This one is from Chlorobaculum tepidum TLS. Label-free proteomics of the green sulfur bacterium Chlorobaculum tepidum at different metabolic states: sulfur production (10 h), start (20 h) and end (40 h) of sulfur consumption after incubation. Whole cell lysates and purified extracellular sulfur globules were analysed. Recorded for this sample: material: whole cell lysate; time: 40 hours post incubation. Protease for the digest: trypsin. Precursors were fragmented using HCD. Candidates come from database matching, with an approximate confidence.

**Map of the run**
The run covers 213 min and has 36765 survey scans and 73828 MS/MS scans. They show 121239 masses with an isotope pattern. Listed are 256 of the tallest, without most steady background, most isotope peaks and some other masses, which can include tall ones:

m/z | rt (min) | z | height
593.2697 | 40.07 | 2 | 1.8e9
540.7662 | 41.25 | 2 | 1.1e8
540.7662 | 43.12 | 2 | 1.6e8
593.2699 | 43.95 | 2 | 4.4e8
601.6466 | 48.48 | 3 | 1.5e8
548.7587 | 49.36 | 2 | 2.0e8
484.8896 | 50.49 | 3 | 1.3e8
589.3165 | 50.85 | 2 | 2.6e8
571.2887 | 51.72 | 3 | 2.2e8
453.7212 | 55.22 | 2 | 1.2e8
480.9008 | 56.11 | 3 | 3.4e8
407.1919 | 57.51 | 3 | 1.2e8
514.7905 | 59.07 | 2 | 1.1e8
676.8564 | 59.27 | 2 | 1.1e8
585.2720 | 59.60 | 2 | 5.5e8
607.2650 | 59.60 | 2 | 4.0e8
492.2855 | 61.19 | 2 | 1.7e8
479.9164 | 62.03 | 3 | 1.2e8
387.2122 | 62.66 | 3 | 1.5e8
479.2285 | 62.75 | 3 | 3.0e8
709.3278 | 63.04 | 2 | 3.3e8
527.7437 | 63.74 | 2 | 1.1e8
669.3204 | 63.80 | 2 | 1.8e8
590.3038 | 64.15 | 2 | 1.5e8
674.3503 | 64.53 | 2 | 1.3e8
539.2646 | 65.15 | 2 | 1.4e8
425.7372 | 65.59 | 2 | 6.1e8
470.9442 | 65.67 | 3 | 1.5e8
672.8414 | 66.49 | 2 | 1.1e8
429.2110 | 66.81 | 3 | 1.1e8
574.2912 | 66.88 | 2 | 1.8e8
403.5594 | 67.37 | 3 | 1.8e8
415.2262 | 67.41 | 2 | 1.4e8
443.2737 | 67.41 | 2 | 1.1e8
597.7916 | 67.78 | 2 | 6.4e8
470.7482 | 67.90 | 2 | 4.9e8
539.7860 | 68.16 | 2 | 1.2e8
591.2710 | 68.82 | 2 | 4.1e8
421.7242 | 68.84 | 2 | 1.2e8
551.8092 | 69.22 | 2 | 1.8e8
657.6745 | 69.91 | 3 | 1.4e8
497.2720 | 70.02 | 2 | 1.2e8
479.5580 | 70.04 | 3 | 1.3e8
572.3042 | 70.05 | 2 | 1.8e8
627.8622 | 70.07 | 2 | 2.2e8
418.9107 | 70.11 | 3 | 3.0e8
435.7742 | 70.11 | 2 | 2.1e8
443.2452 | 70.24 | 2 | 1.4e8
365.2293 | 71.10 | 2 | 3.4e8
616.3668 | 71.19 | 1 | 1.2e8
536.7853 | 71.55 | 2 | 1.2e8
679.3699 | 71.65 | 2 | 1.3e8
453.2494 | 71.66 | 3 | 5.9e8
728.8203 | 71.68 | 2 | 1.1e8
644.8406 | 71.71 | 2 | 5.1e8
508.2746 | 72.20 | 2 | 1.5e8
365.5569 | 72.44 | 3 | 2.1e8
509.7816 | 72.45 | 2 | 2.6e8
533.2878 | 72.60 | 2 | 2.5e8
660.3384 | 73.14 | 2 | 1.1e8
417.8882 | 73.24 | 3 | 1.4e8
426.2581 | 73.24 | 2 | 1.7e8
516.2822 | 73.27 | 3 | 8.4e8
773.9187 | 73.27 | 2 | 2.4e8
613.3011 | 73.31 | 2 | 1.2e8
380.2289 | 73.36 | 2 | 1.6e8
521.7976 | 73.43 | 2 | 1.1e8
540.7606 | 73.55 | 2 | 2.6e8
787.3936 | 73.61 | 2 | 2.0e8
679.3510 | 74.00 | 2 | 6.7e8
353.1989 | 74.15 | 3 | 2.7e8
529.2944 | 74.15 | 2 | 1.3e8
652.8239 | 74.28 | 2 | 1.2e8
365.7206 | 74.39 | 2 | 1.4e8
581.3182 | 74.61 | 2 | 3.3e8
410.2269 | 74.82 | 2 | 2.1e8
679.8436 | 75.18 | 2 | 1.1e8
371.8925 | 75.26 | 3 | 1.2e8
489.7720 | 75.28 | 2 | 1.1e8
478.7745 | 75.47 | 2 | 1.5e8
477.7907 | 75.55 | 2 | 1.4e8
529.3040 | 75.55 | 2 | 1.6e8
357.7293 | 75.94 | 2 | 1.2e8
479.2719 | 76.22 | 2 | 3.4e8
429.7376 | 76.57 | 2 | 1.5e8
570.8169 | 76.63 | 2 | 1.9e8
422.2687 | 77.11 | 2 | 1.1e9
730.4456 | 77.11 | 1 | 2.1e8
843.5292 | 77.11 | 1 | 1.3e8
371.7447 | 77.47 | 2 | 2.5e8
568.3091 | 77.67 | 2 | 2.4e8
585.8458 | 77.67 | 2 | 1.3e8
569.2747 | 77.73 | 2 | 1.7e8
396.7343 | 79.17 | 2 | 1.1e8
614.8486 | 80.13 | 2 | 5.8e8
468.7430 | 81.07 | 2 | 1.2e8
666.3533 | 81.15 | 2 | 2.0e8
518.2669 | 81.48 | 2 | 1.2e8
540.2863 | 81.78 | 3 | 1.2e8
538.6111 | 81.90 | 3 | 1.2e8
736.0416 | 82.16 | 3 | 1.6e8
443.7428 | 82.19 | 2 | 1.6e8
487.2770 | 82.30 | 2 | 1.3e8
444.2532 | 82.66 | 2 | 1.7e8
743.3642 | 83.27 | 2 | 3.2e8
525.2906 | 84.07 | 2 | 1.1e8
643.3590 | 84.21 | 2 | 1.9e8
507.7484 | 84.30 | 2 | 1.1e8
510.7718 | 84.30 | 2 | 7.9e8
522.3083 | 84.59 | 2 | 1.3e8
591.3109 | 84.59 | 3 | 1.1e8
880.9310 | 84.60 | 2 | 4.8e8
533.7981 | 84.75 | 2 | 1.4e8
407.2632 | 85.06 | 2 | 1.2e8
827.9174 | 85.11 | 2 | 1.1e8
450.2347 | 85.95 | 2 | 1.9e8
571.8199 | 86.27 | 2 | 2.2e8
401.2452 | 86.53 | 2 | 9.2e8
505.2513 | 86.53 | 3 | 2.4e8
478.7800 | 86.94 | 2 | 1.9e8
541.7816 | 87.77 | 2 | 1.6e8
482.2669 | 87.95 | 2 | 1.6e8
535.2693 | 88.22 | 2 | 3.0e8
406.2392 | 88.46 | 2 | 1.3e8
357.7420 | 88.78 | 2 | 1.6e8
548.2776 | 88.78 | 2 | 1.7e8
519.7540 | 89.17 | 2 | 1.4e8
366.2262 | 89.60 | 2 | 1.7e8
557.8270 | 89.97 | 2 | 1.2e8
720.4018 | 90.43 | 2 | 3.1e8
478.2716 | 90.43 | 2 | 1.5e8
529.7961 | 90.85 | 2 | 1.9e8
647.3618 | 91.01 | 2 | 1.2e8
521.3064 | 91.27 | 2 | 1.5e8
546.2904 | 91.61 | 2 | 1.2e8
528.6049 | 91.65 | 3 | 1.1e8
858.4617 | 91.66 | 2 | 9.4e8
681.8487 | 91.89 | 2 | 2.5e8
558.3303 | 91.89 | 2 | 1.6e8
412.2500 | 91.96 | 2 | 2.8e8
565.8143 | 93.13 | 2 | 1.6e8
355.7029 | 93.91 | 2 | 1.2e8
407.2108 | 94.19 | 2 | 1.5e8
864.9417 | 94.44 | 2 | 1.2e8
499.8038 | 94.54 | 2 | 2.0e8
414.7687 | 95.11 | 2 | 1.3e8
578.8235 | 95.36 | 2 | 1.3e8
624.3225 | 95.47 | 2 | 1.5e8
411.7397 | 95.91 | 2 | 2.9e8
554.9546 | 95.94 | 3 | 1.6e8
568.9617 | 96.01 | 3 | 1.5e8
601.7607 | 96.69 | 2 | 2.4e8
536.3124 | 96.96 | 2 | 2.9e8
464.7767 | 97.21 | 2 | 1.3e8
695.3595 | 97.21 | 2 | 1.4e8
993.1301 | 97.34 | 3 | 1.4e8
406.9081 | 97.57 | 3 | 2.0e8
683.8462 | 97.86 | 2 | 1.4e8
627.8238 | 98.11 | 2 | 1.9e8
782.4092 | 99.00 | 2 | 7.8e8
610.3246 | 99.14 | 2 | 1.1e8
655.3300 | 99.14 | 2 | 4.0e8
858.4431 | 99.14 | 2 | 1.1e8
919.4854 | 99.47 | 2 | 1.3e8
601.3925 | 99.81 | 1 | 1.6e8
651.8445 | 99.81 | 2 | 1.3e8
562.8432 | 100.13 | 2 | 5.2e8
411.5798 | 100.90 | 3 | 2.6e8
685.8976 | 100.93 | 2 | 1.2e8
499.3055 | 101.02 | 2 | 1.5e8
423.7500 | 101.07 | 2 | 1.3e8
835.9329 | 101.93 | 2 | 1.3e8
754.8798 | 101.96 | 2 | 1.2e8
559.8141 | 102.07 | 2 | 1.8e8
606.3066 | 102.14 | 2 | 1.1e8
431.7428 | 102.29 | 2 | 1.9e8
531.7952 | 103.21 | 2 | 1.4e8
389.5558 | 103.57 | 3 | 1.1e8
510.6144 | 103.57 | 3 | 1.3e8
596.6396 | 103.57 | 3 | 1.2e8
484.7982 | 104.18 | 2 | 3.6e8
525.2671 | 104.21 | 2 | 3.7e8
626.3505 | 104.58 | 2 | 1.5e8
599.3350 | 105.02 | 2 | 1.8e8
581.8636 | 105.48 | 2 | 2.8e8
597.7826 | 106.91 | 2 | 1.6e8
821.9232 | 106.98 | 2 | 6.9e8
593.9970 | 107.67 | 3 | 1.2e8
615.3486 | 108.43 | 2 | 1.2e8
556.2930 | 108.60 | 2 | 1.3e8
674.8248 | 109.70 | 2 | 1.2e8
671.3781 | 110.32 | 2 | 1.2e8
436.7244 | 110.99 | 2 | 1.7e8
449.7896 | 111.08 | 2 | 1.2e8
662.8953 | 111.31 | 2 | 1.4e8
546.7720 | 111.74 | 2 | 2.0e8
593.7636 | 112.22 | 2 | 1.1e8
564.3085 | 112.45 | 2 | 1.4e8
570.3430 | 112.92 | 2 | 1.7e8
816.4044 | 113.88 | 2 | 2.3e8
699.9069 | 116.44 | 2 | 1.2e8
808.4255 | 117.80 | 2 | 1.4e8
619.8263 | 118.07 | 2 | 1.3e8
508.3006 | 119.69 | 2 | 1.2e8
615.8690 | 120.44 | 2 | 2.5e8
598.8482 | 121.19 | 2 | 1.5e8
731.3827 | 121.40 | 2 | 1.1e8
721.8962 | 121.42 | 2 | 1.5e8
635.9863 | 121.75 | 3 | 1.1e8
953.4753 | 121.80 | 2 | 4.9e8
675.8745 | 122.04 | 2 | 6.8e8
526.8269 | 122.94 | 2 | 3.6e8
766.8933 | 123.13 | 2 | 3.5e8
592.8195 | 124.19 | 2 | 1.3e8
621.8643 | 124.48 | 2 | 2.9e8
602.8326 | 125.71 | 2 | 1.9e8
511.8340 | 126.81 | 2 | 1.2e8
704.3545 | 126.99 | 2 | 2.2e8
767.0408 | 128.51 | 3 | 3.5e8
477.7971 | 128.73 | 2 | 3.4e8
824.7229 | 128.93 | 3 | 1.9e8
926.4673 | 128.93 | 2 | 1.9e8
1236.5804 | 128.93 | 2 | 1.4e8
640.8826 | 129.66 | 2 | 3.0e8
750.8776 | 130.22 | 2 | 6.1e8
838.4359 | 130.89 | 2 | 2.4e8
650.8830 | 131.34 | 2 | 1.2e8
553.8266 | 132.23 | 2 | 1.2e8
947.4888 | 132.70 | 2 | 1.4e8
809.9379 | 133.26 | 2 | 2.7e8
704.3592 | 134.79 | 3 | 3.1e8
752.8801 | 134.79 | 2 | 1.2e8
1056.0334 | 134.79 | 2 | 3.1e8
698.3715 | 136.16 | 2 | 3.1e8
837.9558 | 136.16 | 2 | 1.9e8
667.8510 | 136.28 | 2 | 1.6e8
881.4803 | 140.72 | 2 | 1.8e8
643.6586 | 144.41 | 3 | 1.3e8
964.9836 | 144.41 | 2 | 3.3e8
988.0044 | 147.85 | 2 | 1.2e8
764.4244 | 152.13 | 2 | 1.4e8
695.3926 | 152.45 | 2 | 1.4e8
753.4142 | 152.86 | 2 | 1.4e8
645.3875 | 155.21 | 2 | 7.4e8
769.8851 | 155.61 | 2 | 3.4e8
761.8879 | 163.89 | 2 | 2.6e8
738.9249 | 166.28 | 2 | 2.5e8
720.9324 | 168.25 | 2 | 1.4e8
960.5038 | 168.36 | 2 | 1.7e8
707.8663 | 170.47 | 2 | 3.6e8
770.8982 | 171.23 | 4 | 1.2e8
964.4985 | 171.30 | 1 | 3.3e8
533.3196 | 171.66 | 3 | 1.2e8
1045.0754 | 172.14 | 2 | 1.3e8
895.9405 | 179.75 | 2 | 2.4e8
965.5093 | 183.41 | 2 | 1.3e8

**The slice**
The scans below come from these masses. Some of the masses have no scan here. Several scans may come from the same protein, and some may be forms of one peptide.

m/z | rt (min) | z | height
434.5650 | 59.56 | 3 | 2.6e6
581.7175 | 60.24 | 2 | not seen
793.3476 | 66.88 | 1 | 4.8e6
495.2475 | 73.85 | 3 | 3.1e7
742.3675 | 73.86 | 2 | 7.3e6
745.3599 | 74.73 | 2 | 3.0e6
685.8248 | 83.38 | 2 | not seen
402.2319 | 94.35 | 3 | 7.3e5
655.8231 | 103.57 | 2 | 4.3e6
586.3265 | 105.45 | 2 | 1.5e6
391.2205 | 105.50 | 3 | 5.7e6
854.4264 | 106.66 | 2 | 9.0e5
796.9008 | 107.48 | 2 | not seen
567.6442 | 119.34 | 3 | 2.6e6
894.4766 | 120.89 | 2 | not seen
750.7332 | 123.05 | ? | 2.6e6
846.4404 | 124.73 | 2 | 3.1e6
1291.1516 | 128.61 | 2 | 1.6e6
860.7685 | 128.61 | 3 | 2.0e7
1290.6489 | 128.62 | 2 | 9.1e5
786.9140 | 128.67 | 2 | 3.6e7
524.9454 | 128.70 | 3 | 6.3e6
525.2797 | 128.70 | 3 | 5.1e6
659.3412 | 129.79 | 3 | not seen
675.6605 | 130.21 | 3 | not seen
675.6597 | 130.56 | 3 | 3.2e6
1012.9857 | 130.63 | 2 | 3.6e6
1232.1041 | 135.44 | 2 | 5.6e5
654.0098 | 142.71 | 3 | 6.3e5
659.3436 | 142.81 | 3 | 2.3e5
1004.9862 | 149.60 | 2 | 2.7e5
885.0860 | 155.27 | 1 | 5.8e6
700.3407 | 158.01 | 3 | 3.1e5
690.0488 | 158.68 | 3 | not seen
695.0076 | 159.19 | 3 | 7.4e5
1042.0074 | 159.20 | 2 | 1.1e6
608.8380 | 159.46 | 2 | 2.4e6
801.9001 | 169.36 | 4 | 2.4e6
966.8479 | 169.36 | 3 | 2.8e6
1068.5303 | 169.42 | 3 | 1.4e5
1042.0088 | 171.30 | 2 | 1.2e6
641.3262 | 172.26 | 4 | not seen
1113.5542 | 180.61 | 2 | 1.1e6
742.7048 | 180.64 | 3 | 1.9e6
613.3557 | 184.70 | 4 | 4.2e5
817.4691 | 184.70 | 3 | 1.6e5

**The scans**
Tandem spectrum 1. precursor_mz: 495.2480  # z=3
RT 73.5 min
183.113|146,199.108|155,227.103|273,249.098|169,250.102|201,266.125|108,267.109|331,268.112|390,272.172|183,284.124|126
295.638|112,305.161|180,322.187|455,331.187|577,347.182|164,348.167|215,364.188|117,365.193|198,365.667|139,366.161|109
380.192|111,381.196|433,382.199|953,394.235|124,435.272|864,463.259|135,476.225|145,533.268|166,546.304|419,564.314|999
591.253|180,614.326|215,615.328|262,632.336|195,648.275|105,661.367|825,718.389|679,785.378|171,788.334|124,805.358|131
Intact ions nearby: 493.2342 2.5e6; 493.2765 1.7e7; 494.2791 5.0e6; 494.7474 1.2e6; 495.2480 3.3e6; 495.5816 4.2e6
Fragment annotation: y2 at 322.187, y3 at 435.272, y4 at 564.314, y5 at 661.367, y5++ at 331.187, y6 at 718.389, b3 at 365.193, y2-NH3 at 305.161, y4-H2O at 546.304, b3-H2O at 347.182, b3-NH3 at 348.167, b4-NH3 at 476.225, b5-NH3 at 591.253, b5-H2O++ at 295.638, b6-NH3 at 648.275, b8-H2O at 805.358, internal PE-CO at 199.108, internal PE at 227.103, internal HQ at 266.125, internal GPE at 284.124
Top hit: QVHQDGTGPEIFR
Confidence in the match: 0.98

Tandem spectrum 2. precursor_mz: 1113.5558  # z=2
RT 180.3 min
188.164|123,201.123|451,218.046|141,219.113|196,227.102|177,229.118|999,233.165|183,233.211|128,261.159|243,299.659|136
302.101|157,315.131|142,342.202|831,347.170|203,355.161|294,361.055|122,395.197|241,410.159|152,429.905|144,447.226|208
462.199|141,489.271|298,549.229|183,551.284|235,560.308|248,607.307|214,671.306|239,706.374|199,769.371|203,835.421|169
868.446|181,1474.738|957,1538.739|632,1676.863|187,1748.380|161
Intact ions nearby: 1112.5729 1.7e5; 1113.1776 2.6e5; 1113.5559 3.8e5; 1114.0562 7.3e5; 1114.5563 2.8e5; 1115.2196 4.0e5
Fragment annotation: y3 at 395.197, y5 at 671.306, y13 at 1538.739, b2 at 229.118, b3 at 342.202, b4 at 489.271, b5 at 560.308, y5-CH4SO at 607.307, y6-CH4SO at 706.374, y7-CH4SO at 835.421, y13-CH4SO at 1474.738, a2 at 201.123, internal FA at 219.113, internal PE at 227.102, internal IF-CO at 233.165, internal IF at 261.159, internal FAQ at 347.170, internal QPE at 355.161, internal AEVF at 447.226
Top hit: DLIFAQPEQTLAEVFETM[Oxidation]K
Confidence in the match: 0.90

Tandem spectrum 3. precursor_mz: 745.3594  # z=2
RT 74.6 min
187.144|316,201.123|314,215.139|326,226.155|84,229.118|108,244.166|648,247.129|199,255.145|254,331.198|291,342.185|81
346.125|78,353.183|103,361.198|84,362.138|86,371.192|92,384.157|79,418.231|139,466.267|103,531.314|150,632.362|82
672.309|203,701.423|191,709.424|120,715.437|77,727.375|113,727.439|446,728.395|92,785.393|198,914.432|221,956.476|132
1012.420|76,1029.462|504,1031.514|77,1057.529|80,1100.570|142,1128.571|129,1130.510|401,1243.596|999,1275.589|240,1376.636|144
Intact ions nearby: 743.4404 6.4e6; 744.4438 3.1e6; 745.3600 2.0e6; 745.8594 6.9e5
Fragment annotation: y2 at 247.129, y9 at 1031.514, y11 at 1275.589, y12 at 1376.636, b2 at 215.139, b6 at 728.395, b8 at 956.476, b9 at 1057.529, b10 at 1128.571, b11 at 1243.596, y2-H2O at 229.118, a2 at 187.144, a10 at 1100.570, internal TDE at 346.125
Top hit: ITDEIRNNTADLD
Confidence in the match: 0.99

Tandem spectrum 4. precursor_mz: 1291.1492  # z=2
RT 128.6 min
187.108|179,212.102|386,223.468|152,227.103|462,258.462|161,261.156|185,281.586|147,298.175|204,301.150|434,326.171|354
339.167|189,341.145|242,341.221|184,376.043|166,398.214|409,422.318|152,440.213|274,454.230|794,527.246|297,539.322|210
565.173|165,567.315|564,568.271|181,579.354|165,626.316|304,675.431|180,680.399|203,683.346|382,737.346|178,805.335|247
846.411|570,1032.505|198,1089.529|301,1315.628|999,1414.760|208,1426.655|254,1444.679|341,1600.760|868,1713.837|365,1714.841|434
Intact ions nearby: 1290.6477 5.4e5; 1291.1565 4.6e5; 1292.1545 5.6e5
Fragment annotation: y3 at 261.156, y4 at 398.214, y7 at 683.346, y8 at 846.411, y10 at 1032.505, y11 at 1089.529, y13 at 1315.628, y14 at 1444.679, y16 at 1600.760, y17 at 1713.837, b2 at 187.108, b3 at 301.150, b5 at 527.246, b6 at 626.316, y14-H2O at 1426.655, b7-NH3 at 737.346, internal NP at 212.102, internal PE at 227.103, internal PEV at 326.171, internal NPE at 341.145, internal VQI at 341.221, internal VNPE at 440.213, internal PEVQ at 454.230, internal PEVQI at 567.315, internal PEVQII at 680.399, y17 M+1 at 1714.841
Top hit: SVNPEVQIIGVEPEGSVYGDLHGGK via the M+1 peak
Confidence in the match: 0.95

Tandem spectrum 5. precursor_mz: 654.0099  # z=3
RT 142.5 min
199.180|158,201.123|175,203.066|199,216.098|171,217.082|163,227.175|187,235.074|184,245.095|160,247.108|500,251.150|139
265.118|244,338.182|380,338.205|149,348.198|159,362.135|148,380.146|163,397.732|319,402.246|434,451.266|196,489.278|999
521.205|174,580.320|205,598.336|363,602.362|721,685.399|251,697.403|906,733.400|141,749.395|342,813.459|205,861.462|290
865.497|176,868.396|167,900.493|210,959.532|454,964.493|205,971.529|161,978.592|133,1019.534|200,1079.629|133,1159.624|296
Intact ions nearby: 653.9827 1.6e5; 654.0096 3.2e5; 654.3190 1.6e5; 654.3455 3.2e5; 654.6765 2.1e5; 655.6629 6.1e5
Fragment annotation: y4 at 402.246, y5 at 489.278, y6 at 602.362, y7 at 733.400, y9 at 861.462, y11 at 1019.534, b2 at 201.123, b3 at 338.182, b4 at 451.266, b5 at 598.336, b6 at 697.403, b7++ at 397.732, b5-H2O at 580.320, internal ASG at 216.098, internal PM[Oxidation] at 245.095, internal HL at 251.150
Top hit: VTHLFVPM[Oxidation]ASGAMISGIGR
Confidence in the match: 0.98

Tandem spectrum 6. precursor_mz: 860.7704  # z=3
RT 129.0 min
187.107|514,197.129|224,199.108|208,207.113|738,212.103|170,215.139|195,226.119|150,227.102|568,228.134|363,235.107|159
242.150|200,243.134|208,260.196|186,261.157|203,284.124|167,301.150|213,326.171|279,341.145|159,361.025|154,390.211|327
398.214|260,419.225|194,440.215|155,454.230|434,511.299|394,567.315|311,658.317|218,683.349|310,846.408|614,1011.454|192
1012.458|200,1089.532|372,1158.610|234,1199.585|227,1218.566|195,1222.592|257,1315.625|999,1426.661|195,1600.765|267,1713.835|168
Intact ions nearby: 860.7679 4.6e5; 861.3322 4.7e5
Fragment annotation: y3 at 261.157, y4 at 398.214, y5 at 511.299, y7 at 683.349, y8 at 846.408, y11 at 1089.532, y12 at 1218.566, y13 at 1315.625, y13++ at 658.317, y16 at 1600.765, y17 at 1713.835, b2 at 187.107, b3 at 301.150, y14-H2O at 1426.661, b3-NH3 at 284.124, internal PE-CO at 199.108, internal NP at 212.103, internal PE at 227.102, internal VQ at 228.134, internal QI at 242.150, internal PEV at 326.171, internal NPE at 341.145, internal VNPE at 440.215, internal PEVQ at 454.230, internal PEVQI at 567.315
Top hit: SVNPEVQIIGVEPEGSVYGDLHGGK
Confidence in the match: 0.99

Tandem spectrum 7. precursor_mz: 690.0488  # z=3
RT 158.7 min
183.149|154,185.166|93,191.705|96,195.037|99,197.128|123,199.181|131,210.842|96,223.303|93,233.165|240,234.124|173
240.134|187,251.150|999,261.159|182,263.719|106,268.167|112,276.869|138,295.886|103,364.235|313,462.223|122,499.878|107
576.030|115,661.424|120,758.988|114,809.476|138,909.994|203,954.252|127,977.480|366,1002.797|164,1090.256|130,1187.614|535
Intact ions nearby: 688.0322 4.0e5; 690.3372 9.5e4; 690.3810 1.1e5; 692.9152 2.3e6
Fragment annotation: y4 at 462.223, y9 at 977.480, y11 at 1187.614, b2 at 251.150, b3 at 364.235, internal LF-CO at 233.165, internal LF at 261.159
Top hit: LHLFIEKPITATLEEADK
Confidence in the match: 0.90

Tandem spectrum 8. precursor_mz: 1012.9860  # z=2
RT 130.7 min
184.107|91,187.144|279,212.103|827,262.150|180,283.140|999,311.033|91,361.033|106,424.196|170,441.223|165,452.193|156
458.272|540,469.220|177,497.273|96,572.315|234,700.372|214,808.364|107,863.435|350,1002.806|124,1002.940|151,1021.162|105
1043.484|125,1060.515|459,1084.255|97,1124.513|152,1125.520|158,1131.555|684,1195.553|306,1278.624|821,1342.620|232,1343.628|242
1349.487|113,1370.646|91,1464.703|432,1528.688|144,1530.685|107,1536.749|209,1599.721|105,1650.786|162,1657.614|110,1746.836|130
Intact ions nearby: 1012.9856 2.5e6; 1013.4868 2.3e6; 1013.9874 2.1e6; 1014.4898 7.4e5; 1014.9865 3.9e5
Fragment annotation: y2 at 262.150, y4 at 458.272, y5 at 572.315, y6 at 700.372, y7 at 863.435, y9 at 1124.513, y10 at 1195.553, y11 at 1342.620, y12 at 1528.688, y13 at 1599.721, b5 at 497.273, y9-CH4SO at 1060.515, y10-CH4SO at 1131.555, y11-CH4SO at 1278.624, y12-CH4SO at 1464.703, y15-CH4SO at 1746.836, a2 at 187.144, internal PNA at 283.140, internal PNAW at 469.220, y9 M+1 at 1125.520, y11 M+1 at 1343.628
Top hit: TLPNAWFANM[Oxidation]YQNPVSR
Confidence in the match: 0.99

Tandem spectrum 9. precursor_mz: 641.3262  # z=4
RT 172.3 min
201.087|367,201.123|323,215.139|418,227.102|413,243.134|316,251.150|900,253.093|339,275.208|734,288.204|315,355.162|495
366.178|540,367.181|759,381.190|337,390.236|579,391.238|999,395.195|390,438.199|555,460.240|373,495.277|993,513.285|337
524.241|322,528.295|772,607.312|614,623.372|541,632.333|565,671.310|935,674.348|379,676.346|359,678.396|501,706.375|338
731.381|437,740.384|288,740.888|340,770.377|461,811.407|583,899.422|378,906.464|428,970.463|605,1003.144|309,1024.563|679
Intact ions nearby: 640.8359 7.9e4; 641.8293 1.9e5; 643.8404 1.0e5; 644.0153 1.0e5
Relative to scan 2, the neutral mass is about 336.18 Da heavier. Shared peaks include that scan's y3 and y5. Shifted by that mass: scan 2's b3 to 678.396 (b6 here).
Fragment annotation: y3 at 395.195, y4 at 524.241, y5 at 671.310, y6 at 770.377, y7 at 899.422, y8 at 970.463, b6 at 678.396, b9 at 1024.563, b12+++ at 460.240, b13++ at 740.384, y5-CH4SO at 607.312, y6-CH4SO at 706.375, y8-CH4SO at 906.464, b13-H2O++ at 731.381, internal QPE at 355.162, internal HKD at 381.190, b13++ M+1 at 740.888
Top hit: AHKDLIFAQPEQTLAEVFETM[Oxidation]K
Confidence in the match: 0.90

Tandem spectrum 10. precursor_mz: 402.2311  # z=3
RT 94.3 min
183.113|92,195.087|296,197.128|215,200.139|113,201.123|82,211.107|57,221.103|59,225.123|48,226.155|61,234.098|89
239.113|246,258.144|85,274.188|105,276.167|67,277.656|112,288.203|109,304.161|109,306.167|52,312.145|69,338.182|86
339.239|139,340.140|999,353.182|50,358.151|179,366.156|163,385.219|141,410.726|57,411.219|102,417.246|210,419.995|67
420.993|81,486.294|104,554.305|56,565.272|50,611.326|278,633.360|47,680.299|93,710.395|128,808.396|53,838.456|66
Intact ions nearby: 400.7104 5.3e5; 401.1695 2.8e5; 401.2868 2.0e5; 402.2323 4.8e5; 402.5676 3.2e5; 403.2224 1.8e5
Fragment annotation: y2 at 304.161, y3 at 417.246, y4 at 554.305, y4++ at 277.656, y5 at 611.326, y5++ at 306.167, y6 at 710.395, y7 at 838.456, y7-H2O++ at 410.726, y7-NH3++ at 411.219, a3 at 226.155
Top hit: GLT[Dehydrated]IQVGHIER
Confidence in the match: 0.85
Competing matches: something else (prob. 0.15)

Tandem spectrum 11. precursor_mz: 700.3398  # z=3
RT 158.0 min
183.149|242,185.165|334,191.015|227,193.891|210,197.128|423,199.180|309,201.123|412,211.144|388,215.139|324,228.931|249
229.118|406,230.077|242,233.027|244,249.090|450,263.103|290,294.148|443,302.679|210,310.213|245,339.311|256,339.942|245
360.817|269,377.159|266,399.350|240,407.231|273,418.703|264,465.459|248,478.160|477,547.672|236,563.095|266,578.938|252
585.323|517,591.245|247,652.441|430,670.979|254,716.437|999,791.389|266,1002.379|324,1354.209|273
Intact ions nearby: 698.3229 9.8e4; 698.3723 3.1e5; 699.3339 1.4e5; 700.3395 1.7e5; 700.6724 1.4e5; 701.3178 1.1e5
Fragment annotation: y2 at 294.148, y3 at 407.231, y6 at 716.437, b2 at 249.090, b4 at 478.160, b5 at 591.245, y6-CH4SO at 652.441, internal PLV at 310.213
Top hit: M[Oxidation]TNDIFDISDNTPLVLM[Oxidation]K
Confidence in the match: 0.90

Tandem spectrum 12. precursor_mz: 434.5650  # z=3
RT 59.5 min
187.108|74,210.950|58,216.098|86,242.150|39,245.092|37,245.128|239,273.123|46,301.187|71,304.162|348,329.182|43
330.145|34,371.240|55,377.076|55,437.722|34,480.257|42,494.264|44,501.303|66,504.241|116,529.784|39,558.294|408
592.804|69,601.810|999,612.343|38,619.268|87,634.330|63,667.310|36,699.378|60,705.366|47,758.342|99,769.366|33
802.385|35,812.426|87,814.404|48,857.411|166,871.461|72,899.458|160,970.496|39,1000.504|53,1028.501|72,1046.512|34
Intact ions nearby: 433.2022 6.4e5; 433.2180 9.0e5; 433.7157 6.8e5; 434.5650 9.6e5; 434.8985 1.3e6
Fragment annotation: y2 at 304.162, y4 at 504.241, y5 at 619.268, y7++ at 437.722, y8++ at 494.264, y9++ at 529.784, y10++ at 558.294, y11++ at 601.810, b2 at 187.108, y6-NH3 at 758.342, y7-NH3 at 857.411, y8-NH3 at 970.496, y11-H2O++ at 592.804, internal SGA at 216.098, internal GAI at 242.150, internal SGAI at 329.182
Top hit: VSGAIVRDAEER
Confidence in the match: 0.99

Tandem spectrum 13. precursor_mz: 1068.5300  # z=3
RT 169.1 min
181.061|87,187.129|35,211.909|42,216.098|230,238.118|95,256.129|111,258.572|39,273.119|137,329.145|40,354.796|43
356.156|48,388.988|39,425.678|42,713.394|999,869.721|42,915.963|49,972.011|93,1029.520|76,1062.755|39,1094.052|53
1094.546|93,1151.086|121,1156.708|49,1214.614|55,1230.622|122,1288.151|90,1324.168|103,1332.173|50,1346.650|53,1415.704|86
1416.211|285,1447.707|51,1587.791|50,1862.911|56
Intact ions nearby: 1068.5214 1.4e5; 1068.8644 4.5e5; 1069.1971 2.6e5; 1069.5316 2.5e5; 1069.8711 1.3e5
Fragment annotation: y6 at 713.394, y17++ at 972.011, y18++ at 1029.520, y19++ at 1094.052, y21++ at 1214.614, y22++ at 1288.151, y25++ at 1415.704, b2 at 216.098, b3 at 273.119, b4-H2O at 356.156, internal GTP-H2O at 238.118, internal GTP at 256.129, y19++ M+1 at 1094.546
Top hit: SQGTPSAFQLEDIGAVRPTSFWDPNVIDR
Confidence in the match: 0.90

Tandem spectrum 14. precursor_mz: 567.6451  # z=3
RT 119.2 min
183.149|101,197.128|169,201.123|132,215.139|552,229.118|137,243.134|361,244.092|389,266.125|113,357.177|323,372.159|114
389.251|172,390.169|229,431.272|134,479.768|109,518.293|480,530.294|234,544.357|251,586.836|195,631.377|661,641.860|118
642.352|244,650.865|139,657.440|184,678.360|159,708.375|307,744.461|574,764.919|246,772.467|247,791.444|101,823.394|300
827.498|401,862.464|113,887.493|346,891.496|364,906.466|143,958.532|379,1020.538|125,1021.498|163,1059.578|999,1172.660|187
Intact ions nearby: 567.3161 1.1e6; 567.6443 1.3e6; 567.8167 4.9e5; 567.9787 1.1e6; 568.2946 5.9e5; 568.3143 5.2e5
Fragment annotation: y3 at 431.272, y4 at 544.357, y5 at 657.440, y6 at 772.467, y7 at 887.493, y8 at 958.532, y8++ at 479.768, y9 at 1059.578, y9++ at 530.294, y10 at 1172.660, y10++ at 586.836, y11++ at 650.865, y12++ at 708.375, y13++ at 764.919, y11-H2O++ at 641.860, internal IT-H2O at 197.128, internal LD-CO at 201.123, internal IT at 215.139, internal LD at 229.118, internal DQ at 244.092, internal LDQ at 357.177
Top hit: TALDQITADDILQRK
Confidence in the match: 0.99
Apparently also in the isolation window: LEM[Oxidation]LLETLR [z=2] - b2 at 243.134, y3 at 389.251, b3 at 390.169, y4 at 518.293, y5 at 631.377, y6 at 744.461, y7 at 891.496, y8 at 1020.538

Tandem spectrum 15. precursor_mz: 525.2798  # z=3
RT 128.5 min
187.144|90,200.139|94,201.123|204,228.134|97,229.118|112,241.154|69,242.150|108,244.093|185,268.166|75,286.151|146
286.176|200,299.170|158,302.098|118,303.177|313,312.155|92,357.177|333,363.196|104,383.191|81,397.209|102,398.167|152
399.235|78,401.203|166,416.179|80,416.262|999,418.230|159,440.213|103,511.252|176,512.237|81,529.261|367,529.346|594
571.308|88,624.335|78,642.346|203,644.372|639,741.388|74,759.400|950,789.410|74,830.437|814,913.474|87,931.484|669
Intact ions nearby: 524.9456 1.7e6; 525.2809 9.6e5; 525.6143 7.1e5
Fragment annotation: y2 at 303.177, y3 at 416.262, y4 at 529.346, y5 at 644.372, y6 at 759.400, y7 at 830.437, y8 at 931.484, b3 at 286.176, b4 at 401.203, b5 at 529.261, b6 at 642.346, y2-NH3 at 286.151, y3-NH3 at 399.235, y6-H2O at 741.388, y8-H2O at 913.474, b3-H2O at 268.166, b4-H2O at 383.191, b5-H2O at 511.252, b5-NH3 at 512.237, b6-H2O at 624.335, internal LD-CO at 201.123, internal LD at 229.118, internal QI at 242.150, internal DQ at 244.093, internal ADD at 302.098, internal LDQ at 357.177
Top hit: TALDQITADDILQR via the M+1 peak
Confidence in the match: 0.99

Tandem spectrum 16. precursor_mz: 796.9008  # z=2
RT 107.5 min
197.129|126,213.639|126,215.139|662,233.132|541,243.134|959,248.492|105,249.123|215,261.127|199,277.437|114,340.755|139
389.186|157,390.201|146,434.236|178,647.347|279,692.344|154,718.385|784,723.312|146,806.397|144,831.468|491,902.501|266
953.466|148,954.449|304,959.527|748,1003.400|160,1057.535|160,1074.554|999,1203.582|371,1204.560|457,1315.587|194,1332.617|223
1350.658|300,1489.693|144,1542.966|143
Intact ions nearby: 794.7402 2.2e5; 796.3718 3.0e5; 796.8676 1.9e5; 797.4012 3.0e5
Fragment annotation: y4 at 434.236, y6 at 647.347, y7 at 718.385, y8 at 831.468, y9 at 902.501, y10 at 959.527, y11 at 1074.554, y13 at 1350.658, b2 at 243.134, b3 at 390.201, y11-NH3 at 1057.535, a2 at 215.139
Top hit: IEFEN[Deamidated]GAIANVTASR
Confidence in the match: 0.99

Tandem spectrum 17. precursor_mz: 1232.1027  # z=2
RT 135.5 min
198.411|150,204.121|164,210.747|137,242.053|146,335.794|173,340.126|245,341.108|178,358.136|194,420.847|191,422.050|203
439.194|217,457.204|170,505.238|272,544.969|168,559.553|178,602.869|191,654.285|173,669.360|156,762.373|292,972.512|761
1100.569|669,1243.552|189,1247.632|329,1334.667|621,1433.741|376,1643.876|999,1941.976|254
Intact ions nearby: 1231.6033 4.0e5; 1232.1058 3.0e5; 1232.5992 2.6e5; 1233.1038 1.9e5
Fragment annotation: y4 at 505.238, y7 at 762.373, y9 at 972.512, y11 at 1100.569, y12 at 1247.632, y13 at 1334.667, y14 at 1433.741, y16 at 1643.876, b3 at 358.136, b4 at 457.204, b3-H2O at 340.126, b3-NH3 at 341.108, b4-H2O at 439.194, b6-H2O at 654.285
Top hit: QNDVSQM[Oxidation]PIVSFGAPIGSISENR via the M+1 peak
Confidence in the match: 0.90

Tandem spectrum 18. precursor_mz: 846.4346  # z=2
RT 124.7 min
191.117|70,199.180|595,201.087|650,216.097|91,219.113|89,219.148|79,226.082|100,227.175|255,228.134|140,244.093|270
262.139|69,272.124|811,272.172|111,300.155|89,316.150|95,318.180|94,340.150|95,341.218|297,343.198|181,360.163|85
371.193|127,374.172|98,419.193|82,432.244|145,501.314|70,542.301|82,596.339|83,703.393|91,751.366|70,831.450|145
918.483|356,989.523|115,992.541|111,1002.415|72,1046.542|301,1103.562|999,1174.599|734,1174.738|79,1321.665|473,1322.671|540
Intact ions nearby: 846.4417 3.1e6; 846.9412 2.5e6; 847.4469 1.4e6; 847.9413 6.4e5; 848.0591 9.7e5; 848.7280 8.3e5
Fragment annotation: y5 at 501.314, y7 at 703.393, y9 at 831.450, y10 at 918.483, y11 at 989.523, y12 at 1046.542, y13 at 1103.562, y14 at 1174.599, y15 at 1321.665, b2 at 201.087, b3 at 272.124, b4 at 371.193, a4 at 343.198, internal FA-CO at 191.117, internal GAS at 216.097, internal FA at 219.113, internal EAV at 300.155, internal AVF at 318.180, y15 M+1 at 1322.671
Top hit: AEAVFAGGASGAAMAAALR
Confidence in the match: 0.90

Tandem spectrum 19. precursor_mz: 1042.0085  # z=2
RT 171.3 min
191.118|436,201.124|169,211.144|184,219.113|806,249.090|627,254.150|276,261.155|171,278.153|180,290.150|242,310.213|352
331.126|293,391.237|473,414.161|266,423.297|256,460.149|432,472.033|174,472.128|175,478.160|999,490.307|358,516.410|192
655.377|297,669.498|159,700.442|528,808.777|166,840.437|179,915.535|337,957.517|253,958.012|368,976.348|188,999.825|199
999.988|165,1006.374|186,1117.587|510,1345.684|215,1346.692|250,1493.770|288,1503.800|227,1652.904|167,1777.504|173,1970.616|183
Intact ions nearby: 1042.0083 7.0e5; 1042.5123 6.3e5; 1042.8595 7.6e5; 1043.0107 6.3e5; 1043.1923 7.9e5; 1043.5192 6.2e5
Compared with scan 11, this peptide measures about 16.00 Da lighter. Shared peaks include scan 11's b2 and b4. Moved by the same mass: scan 11's y2 to 278.153, y3 to 391.237, y6 to 700.442.
Fragment annotation: y2 at 278.153, y3 at 391.237, y4 at 490.307, y6 at 700.442, y8 at 915.535, y10 at 1117.587, b2 at 249.090, b4 at 478.160, b4-CH4SO at 414.161, b4-H2O at 460.149, internal PLV at 310.213, internal TND at 331.126, internal PLVL at 423.297
Top hit: M[Oxidation]TNDIFDISDNTPLVLMK
Confidence in the match: 0.99

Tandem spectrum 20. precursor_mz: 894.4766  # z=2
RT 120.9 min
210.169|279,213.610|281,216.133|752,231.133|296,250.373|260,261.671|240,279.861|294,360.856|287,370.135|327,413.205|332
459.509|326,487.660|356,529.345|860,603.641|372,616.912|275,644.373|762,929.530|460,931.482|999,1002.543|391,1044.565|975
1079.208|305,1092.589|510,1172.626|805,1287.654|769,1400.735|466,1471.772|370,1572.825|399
Fragment annotation: y4 at 529.345, y5 at 644.373, y8 at 931.482, y9 at 1044.565, y10 at 1172.626, y11 at 1287.654, y12 at 1400.735, y13 at 1471.772, y14 at 1572.825, b2 at 216.133
Top hit: SKTALDQITADDILQR
Confidence in the match: 0.99

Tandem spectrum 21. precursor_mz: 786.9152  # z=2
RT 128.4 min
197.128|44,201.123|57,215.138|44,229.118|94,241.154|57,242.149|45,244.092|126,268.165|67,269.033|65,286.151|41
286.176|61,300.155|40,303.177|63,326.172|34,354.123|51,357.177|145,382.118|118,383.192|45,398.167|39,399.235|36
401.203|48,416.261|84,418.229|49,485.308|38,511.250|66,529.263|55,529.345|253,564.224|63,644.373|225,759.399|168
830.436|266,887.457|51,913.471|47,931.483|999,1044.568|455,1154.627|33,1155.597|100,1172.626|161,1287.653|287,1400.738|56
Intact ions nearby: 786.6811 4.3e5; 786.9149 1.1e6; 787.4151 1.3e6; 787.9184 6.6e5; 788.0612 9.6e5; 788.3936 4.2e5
Against scan 14, the neutral mass is about 128.10 Da lighter. Shifted by that mass: that scan's y3 to 303.177 (y2 here), y4 to 416.261 (y3 here), y5 to 529.345 (y4 here), y6 to 644.373 (y5 here), y7 to 759.399 (y6 here).
Fragment annotation: y2 at 303.177, y3 at 416.261, y4 at 529.345, y5 at 644.373, y6 at 759.399, y7 at 830.436, y8 at 931.483, y9 at 1044.568, y10 at 1172.626, y11 at 1287.653, y12 at 1400.738, b3 at 286.176, b4 at 401.203, b5 at 529.263, y2-NH3 at 286.151, y3-NH3 at 399.235, y8-H2O at 913.471, y10-NH3 at 1155.597, b3-H2O at 268.165, b4-H2O at 383.192, b5-H2O at 511.250, internal IT-H2O at 197.128, internal LD-CO at 201.123, internal IT at 215.138, internal LD at 229.118, internal QI at 242.149, internal DQ at 244.092, internal ALD at 300.155, internal LDQ at 357.177
Top hit: TALDQITADDILQR
Confidence in the match: 0.99

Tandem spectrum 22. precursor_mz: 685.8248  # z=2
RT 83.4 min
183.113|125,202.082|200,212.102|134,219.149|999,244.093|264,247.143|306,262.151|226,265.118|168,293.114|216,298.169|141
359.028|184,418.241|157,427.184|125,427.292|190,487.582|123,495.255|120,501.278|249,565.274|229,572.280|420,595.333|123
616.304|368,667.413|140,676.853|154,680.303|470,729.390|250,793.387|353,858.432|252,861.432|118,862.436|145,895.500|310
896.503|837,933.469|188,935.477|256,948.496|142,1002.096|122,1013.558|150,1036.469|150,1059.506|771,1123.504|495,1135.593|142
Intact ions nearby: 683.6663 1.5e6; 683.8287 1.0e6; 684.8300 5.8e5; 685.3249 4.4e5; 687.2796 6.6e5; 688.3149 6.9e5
Fragment annotation: y4 at 418.241, y5 at 565.274, y6 at 680.303, y7 at 793.387, y9 at 1036.469, y10 at 1123.504, b2 at 247.143, y5-CH4SO at 501.278, y6-CH4SO at 616.304, y7-CH4SO at 729.390, y8-CH4SO at 858.432, y10-CH4SO at 1059.506, a2 at 219.149
Top hit: VFSNELDM[Oxidation]ATAR via the M+1 peak
Confidence in the match: 0.99

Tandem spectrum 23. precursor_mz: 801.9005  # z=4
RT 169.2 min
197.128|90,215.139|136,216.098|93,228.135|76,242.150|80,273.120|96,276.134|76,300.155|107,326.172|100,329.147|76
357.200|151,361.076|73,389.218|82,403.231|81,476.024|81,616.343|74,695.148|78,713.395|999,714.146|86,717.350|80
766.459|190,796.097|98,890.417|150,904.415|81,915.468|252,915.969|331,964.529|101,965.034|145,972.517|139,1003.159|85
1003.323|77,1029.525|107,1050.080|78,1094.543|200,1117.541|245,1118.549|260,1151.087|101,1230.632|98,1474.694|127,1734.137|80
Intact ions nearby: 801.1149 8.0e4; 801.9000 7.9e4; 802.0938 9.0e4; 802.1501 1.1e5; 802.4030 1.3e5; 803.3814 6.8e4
Fragment annotation: y3 at 403.231, y5 at 616.343, y6 at 713.395, y6++ at 357.200, y16++ at 915.468, y18++ at 1029.525, b2 at 216.098, b3 at 273.120, b9 at 904.415, internal GAV at 228.135, internal IGA at 242.150, internal FQL at 389.218, y16++ M+1 at 915.969
Top hit: SQGTPSAFQLEDIGAVRPTSFWDPNVIDR via the M+1 peak
Confidence in the match: 0.90

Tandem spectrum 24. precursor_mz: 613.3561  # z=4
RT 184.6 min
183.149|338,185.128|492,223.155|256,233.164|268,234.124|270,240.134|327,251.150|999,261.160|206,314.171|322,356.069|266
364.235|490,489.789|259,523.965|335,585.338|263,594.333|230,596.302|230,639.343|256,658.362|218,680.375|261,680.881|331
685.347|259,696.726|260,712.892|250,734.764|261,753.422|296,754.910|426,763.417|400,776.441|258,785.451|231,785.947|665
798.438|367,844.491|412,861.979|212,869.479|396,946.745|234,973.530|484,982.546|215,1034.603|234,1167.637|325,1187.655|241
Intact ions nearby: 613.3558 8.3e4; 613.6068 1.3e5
Compared with scan 7, the neutral mass is about 382.27 Da heavier. Recurring here: that scan's b2 and b3. Shifted by that mass: scan 7's y4 to 844.491 (y7 here).
Fragment annotation: y7 at 844.491, y8 at 973.530, y10 at 1187.655, y10++ at 594.333, y12++ at 680.375, y14++ at 785.451, y14+++ at 523.965, b2 at 251.150, b3 at 364.235, b6 at 753.422, b8++ at 489.789, y10-H2O++ at 585.338, y14-H2O++ at 776.441, a2 at 223.155, y12++ M+1 at 680.881
Top hit: LHLFIEKPITATLEEADKLIR
Confidence in the match: 0.90

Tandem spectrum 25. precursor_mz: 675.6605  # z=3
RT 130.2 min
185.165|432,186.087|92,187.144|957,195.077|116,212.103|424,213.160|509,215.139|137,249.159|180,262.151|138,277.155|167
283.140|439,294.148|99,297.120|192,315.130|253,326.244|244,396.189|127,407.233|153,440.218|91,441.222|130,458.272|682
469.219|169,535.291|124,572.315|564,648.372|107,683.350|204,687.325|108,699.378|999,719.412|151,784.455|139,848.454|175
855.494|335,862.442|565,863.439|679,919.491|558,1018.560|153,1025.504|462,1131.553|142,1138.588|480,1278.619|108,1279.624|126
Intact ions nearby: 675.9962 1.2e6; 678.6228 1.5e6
The same neutral mass as scan 8, at another charge. The peaks in common include scan 8's y2, y4, y5 and y7.
Fragment annotation: y2 at 262.151, y4 at 458.272, y5 at 572.315, y7 at 863.439, b2 at 215.139, b6 at 683.350, y10-CH4SO at 1131.553, y11-CH4SO at 1278.619, a2 at 187.144, internal PNA at 283.140, internal PNAW at 469.219, internal PNAWFA at 687.325, y11-CH4SO M+1 at 1279.624
Top hit: TLPNAWFANM[Oxidation]YQNPVSR
Confidence in the match: 0.90
Apparently also in the isolation window: LVLYYPQEIGR [z=2] - b2 at 213.160, b3 at 326.244, y6 at 699.378, y7 at 862.442, y8 at 1025.504, y9 at 1138.588

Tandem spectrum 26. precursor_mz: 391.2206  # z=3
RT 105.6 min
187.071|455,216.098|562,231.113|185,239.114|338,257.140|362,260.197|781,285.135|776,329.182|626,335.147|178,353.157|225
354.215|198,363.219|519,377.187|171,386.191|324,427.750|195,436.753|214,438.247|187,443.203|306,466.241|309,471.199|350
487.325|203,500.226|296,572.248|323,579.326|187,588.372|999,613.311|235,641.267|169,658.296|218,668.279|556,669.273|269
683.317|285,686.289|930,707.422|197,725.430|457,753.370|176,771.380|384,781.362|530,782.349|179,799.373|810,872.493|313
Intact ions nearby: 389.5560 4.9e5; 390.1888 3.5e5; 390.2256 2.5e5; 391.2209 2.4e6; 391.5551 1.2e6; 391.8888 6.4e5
Fragment annotation: y2 at 260.197, y4 at 487.325, y5 at 588.372, y6 at 725.430, y6++ at 363.219, y7 at 872.493, y7++ at 436.753, b7 at 799.373, y6-H2O at 707.422, y6-H2O++ at 354.215, y7-H2O++ at 427.750, b7-H2O at 781.362, b7-NH3 at 782.349, a7 at 771.380, internal TNL at 329.182, internal HTN-H2O at 335.147, internal HTN at 353.157, internal HTNL at 466.241, internal GEFH at 471.199, internal FHTN at 500.226
Top hit: LGEFHTNLLK
Confidence in the match: 0.99

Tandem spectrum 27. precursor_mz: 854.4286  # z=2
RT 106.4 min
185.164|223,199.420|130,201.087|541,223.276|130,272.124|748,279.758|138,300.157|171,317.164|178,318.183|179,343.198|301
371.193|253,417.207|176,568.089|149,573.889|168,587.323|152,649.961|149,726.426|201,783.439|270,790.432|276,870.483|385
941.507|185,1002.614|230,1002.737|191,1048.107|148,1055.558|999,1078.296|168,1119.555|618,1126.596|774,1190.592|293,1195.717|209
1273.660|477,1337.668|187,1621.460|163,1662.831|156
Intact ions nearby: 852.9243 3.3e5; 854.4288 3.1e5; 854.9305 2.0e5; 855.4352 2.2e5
Compared with scan 18, the neutral mass is about 15.99 Da heavier. Shared peaks include scan 18's b2, b3 and b4. Moved by the same mass: scan 18's y13 to 1119.555, y14 to 1190.592, y15 to 1337.668.
Fragment annotation: y8 at 790.432, y13 at 1119.555, y14 at 1190.592, y15 at 1337.668, b2 at 201.087, b3 at 272.124, b4 at 371.193, y8-CH4SO at 726.426, y10-CH4SO at 870.483, y13-CH4SO at 1055.558, y14-CH4SO at 1126.596, y15-CH4SO at 1273.660, a4 at 343.198, internal EAV at 300.157, internal AVF at 318.183
Top hit: AEAVFAGGASGAAM[Oxidation]AAALR
Confidence in the match: 0.90

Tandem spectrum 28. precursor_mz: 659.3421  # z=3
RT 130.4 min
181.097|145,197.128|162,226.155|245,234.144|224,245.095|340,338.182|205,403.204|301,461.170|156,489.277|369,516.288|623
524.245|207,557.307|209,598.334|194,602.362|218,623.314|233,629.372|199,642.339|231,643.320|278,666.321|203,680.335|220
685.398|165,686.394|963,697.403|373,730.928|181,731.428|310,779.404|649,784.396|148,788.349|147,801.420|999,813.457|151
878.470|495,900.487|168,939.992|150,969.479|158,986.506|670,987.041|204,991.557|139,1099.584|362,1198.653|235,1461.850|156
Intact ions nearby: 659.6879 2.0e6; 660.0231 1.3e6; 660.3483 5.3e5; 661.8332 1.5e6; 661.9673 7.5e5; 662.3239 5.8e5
Compared with scan 5, the neutral mass is about 16.00 Da heavier. The peaks in common include that scan's b3, b5, b6, y5 and y6.
Fragment annotation: y5 at 489.277, y6 at 602.362, b3 at 338.182, b5 at 598.334, b6 at 697.403, y7-CH4SO at 685.398, y9-CH4SO at 813.457, y10-CH4SO at 900.487
Top hit: VTHLFVPM[Oxidation]ASGAM[Oxidation]ISGIGR
Confidence in the match: 0.90

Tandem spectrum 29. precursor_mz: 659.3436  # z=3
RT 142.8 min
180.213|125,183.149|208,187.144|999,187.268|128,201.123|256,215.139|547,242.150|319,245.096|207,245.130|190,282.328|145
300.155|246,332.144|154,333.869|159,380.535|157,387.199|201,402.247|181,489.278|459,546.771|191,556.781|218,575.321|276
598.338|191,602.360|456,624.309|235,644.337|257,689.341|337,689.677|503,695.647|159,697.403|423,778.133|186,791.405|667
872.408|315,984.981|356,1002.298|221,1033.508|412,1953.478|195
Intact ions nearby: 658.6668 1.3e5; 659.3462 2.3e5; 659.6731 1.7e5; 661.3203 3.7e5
Same precursor as scan 28, but 12 min later. The peaks in common include scan 28's b5, b6, y5 and y6.
Fragment annotation: y4 at 402.247, y5 at 489.278, y6 at 602.360, b2 at 201.123, b5 at 598.338, b6 at 697.403
Top hit: VTHLFVPM[Oxidation]ASGAM[Oxidation]ISGIGR
Confidence in the match: 0.90

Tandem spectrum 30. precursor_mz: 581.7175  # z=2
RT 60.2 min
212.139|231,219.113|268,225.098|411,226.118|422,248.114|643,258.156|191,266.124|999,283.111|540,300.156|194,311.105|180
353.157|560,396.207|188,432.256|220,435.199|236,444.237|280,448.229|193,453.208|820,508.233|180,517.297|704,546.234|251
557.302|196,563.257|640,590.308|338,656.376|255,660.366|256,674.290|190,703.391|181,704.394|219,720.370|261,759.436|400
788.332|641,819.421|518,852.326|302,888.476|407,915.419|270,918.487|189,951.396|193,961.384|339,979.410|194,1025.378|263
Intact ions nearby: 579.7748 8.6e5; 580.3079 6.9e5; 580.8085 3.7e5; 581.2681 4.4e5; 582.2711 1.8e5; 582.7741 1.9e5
Fragment annotation: y3 at 508.233, y6 at 852.326, b2 at 311.105, y2-CH4SO at 258.156, y3-CH4SO at 444.237, y5-CH4SO at 674.290, y6-CH4SO at 788.332, y7-CH4SO at 951.396, a2 at 283.111
Top hit: M[Oxidation]YNDDWM[Oxidation]R
Confidence in the match: 0.90

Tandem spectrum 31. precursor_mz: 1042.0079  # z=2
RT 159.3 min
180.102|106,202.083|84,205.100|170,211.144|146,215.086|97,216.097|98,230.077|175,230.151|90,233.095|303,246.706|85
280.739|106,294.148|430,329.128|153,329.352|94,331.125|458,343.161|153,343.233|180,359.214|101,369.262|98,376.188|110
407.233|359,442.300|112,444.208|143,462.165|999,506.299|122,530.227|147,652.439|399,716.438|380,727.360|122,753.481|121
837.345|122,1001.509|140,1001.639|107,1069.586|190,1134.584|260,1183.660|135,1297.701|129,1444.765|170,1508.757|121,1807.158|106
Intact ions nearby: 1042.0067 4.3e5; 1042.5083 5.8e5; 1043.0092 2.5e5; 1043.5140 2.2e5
Compared with scan 11, the neutral mass is about 16.00 Da lighter. Recurring here: that scan's y2, y3 and y6. Shifted by that mass: scan 11's b2 to 233.095, b4 to 462.165.
Fragment annotation: y2 at 294.148, y3 at 407.233, y4 at 506.299, y6 at 716.438, y13 at 1508.757, b2 at 233.095, b4 at 462.165, b7 at 837.345, y2-CH4SO at 230.151, y3-CH4SO at 343.233, y4-CH4SO at 442.300, y6-CH4SO at 652.439, y10-CH4SO at 1069.586, y12-CH4SO at 1297.701, y13-CH4SO at 1444.765, b2-H2O at 215.086, b3-H2O at 329.128, a2 at 205.100, internal ND-CO at 202.083, internal PL at 211.144, internal TN at 216.097, internal ND at 230.077, internal TND at 331.125, internal NDI at 343.161, internal DIF at 376.188, internal TNDI at 444.208
Top hit: MTNDIFDISDNTPLVLM[Oxidation]K
Confidence in the match: 0.90

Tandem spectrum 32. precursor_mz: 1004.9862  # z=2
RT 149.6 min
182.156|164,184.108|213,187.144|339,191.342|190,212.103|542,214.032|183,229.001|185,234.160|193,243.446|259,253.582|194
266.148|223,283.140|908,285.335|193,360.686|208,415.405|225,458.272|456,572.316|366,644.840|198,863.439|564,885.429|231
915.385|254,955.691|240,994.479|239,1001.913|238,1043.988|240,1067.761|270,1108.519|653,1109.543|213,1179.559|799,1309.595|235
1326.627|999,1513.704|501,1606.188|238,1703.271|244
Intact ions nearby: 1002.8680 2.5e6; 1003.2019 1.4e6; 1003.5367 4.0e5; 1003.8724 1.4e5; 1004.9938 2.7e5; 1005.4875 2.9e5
Compared with scan 8, this peptide measures about 16.00 Da lighter. The peaks in common include scan 8's y4, y5 and y7. Moved by the same mass: scan 8's y9 to 1108.519, y10 to 1179.559, y11 to 1326.627.
Fragment annotation: y4 at 458.272, y5 at 572.316, y7 at 863.439, y8 at 994.479, y9 at 1108.519, y10 at 1179.559, y11 at 1326.627, b11 at 1309.595, a2 at 187.144, internal PN-CO at 184.108, internal PN at 212.103, internal PNA at 283.140
Top hit: TLPNAWFANMYQNPVSR
Confidence in the match: 0.99

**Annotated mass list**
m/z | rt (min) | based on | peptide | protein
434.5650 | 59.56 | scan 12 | VSGAIVRDAEER | Cysteine synthase/cystathionine beta-synthase family protein (Q8KB68)
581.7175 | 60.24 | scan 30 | M[Oxidation]YNDDWM[Oxidation]R | Cysteine synthase/cystathionine beta-synthase family protein (Q8KB68)
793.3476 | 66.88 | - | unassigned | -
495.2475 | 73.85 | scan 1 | QVHQDGTGPEIFR | Cysteine synthase/cystathionine beta-synthase family protein (Q8KB68)
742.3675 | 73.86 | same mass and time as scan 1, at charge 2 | QVHQDGTGPEIFR | Cysteine synthase/cystathionine beta-synthase family protein (Q8KB68)
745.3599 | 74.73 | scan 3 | ITDEIRNNTADLD | Oxidoreductase, Gfo/Idh/MocA family (Q8KDQ4)
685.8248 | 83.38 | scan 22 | VFSNELDM[Oxidation]ATAR via the M+1 peak | Oxidoreductase, Gfo/Idh/MocA family (Q8KDQ4)
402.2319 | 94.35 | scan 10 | GLT[Dehydrated]IQVGHIER | Oxidoreductase, Gfo/Idh/MocA family (Q8KDQ4)
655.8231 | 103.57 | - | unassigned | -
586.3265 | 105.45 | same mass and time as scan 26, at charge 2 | LGEFHTNLLK | Oxidoreductase, Gfo/Idh/MocA family (Q8KDQ4)
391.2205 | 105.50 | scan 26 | LGEFHTNLLK | Oxidoreductase, Gfo/Idh/MocA family (Q8KDQ4)
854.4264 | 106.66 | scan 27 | AEAVFAGGASGAAM[Oxidation]AAALR | Cysteine synthase/cystathionine beta-synthase family protein (Q8KB68)
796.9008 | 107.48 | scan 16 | IEFEN[Deamidated]GAIANVTASR | Oxidoreductase, Gfo/Idh/MocA family (Q8KDQ4)
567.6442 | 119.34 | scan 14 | TALDQITADDILQRK | Cysteine synthase/cystathionine beta-synthase family protein (Q8KB68)
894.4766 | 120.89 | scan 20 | SKTALDQITADDILQR | Cysteine synthase/cystathionine beta-synthase family protein (Q8KB68)
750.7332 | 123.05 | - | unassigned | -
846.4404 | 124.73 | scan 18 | AEAVFAGGASGAAMAAALR | Cysteine synthase/cystathionine beta-synthase family protein (Q8KB68)
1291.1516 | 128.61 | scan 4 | SVNPEVQIIGVEPEGSVYGDLHGGK via the M+1 peak | Cysteine synthase/cystathionine beta-synthase family protein (Q8KB68)
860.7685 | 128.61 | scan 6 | SVNPEVQIIGVEPEGSVYGDLHGGK | Cysteine synthase/cystathionine beta-synthase family protein (Q8KB68)
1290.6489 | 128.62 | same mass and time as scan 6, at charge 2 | SVNPEVQIIGVEPEGSVYGDLHGGK | Cysteine synthase/cystathionine beta-synthase family protein (Q8KB68)
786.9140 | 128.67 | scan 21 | TALDQITADDILQR | Cysteine synthase/cystathionine beta-synthase family protein (Q8KB68)
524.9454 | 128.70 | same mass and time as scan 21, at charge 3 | TALDQITADDILQR | Cysteine synthase/cystathionine beta-synthase family protein (Q8KB68)
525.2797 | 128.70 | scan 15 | TALDQITADDILQR via the M+1 peak | Cysteine synthase/cystathionine beta-synthase family protein (Q8KB68)
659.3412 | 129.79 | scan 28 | VTHLFVPM[Oxidation]ASGAM[Oxidation]ISGIGR | Cysteine synthase/cystathionine beta-synthase family protein (Q8KB68)
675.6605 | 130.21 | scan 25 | TLPNAWFANM[Oxidation]YQNPVSR | Cysteine synthase/cystathionine beta-synthase family protein (Q8KB68)
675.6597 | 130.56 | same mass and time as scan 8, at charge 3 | TLPNAWFANM[Oxidation]YQNPVSR | Cysteine synthase/cystathionine beta-synthase family protein (Q8KB68)
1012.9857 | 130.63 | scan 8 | TLPNAWFANM[Oxidation]YQNPVSR | Cysteine synthase/cystathionine beta-synthase family protein (Q8KB68)
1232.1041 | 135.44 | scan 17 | QNDVSQM[Oxidation]PIVSFGAPIGSISENR via the M+1 peak | Cysteine synthase/cystathionine beta-synthase family protein (Q8KB68)
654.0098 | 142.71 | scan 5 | VTHLFVPM[Oxidation]ASGAMISGIGR | Cysteine synthase/cystathionine beta-synthase family protein (Q8KB68)
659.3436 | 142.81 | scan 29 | VTHLFVPM[Oxidation]ASGAM[Oxidation]ISGIGR | Cysteine synthase/cystathionine beta-synthase family protein (Q8KB68)
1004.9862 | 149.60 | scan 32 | TLPNAWFANMYQNPVSR | Cysteine synthase/cystathionine beta-synthase family protein (Q8KB68)
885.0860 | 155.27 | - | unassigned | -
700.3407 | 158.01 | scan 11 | M[Oxidation]TNDIFDISDNTPLVLM[Oxidation]K | Cysteine synthase/cystathionine beta-synthase family protein (Q8KB68)
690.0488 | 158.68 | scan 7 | LHLFIEKPITATLEEADK | Oxidoreductase, Gfo/Idh/MocA family (Q8KDQ4)
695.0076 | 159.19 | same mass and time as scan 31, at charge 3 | MTNDIFDISDNTPLVLM[Oxidation]K | Cysteine synthase/cystathionine beta-synthase family protein (Q8KB68)
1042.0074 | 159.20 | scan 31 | MTNDIFDISDNTPLVLM[Oxidation]K | Cysteine synthase/cystathionine beta-synthase family protein (Q8KB68)
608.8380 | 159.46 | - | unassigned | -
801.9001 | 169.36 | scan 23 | SQGTPSAFQLEDIGAVRPTSFWDPNVIDR via the M+1 peak | Cysteine synthase/cystathionine beta-synthase family protein (Q8KB68)
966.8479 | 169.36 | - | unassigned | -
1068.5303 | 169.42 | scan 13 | SQGTPSAFQLEDIGAVRPTSFWDPNVIDR | Cysteine synthase/cystathionine beta-synthase family protein (Q8KB68)
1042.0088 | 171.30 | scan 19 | M[Oxidation]TNDIFDISDNTPLVLMK | Cysteine synthase/cystathionine beta-synthase family protein (Q8KB68)
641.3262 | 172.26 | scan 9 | AHKDLIFAQPEQTLAEVFETM[Oxidation]K | Cysteine synthase/cystathionine beta-synthase family protein (Q8KB68)
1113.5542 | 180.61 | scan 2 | DLIFAQPEQTLAEVFETM[Oxidation]K | Cysteine synthase/cystathionine beta-synthase family protein (Q8KB68)
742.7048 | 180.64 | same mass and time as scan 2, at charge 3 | DLIFAQPEQTLAEVFETM[Oxidation]K | Cysteine synthase/cystathionine beta-synthase family protein (Q8KB68)
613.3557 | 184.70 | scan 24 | LHLFIEKPITATLEEADKLIR | Oxidoreductase, Gfo/Idh/MocA family (Q8KDQ4)
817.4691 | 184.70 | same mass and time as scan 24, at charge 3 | LHLFIEKPITATLEEADKLIR | Oxidoreductase, Gfo/Idh/MocA family (Q8KDQ4)

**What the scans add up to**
- Scans 1, 2, 4, 5, 6, 8, 9, 11, 12, 13, 14, 15, 17, 18, 19, 20, 21, 23, 25, 27, 28, 29, 30, 31 and 32: 15 peptides of Cysteine synthase/cystathionine beta-synthase family protein (CT1921, Q8KB68). These scans cover residues 1-18, 45-56, 136-165, 171-189, 193-246, 265-283, 309-316 and 324-385 of its 456 residues.
- Scans 3, 7, 10, 16, 22, 24 and 26: 7 peptides of Oxidoreductase, Gfo/Idh/MocA family (CT0991, Q8KDQ4). These scans cover residues 11-20, 88-108, 114-124, 189-215 and 332-344 of its 344 residues.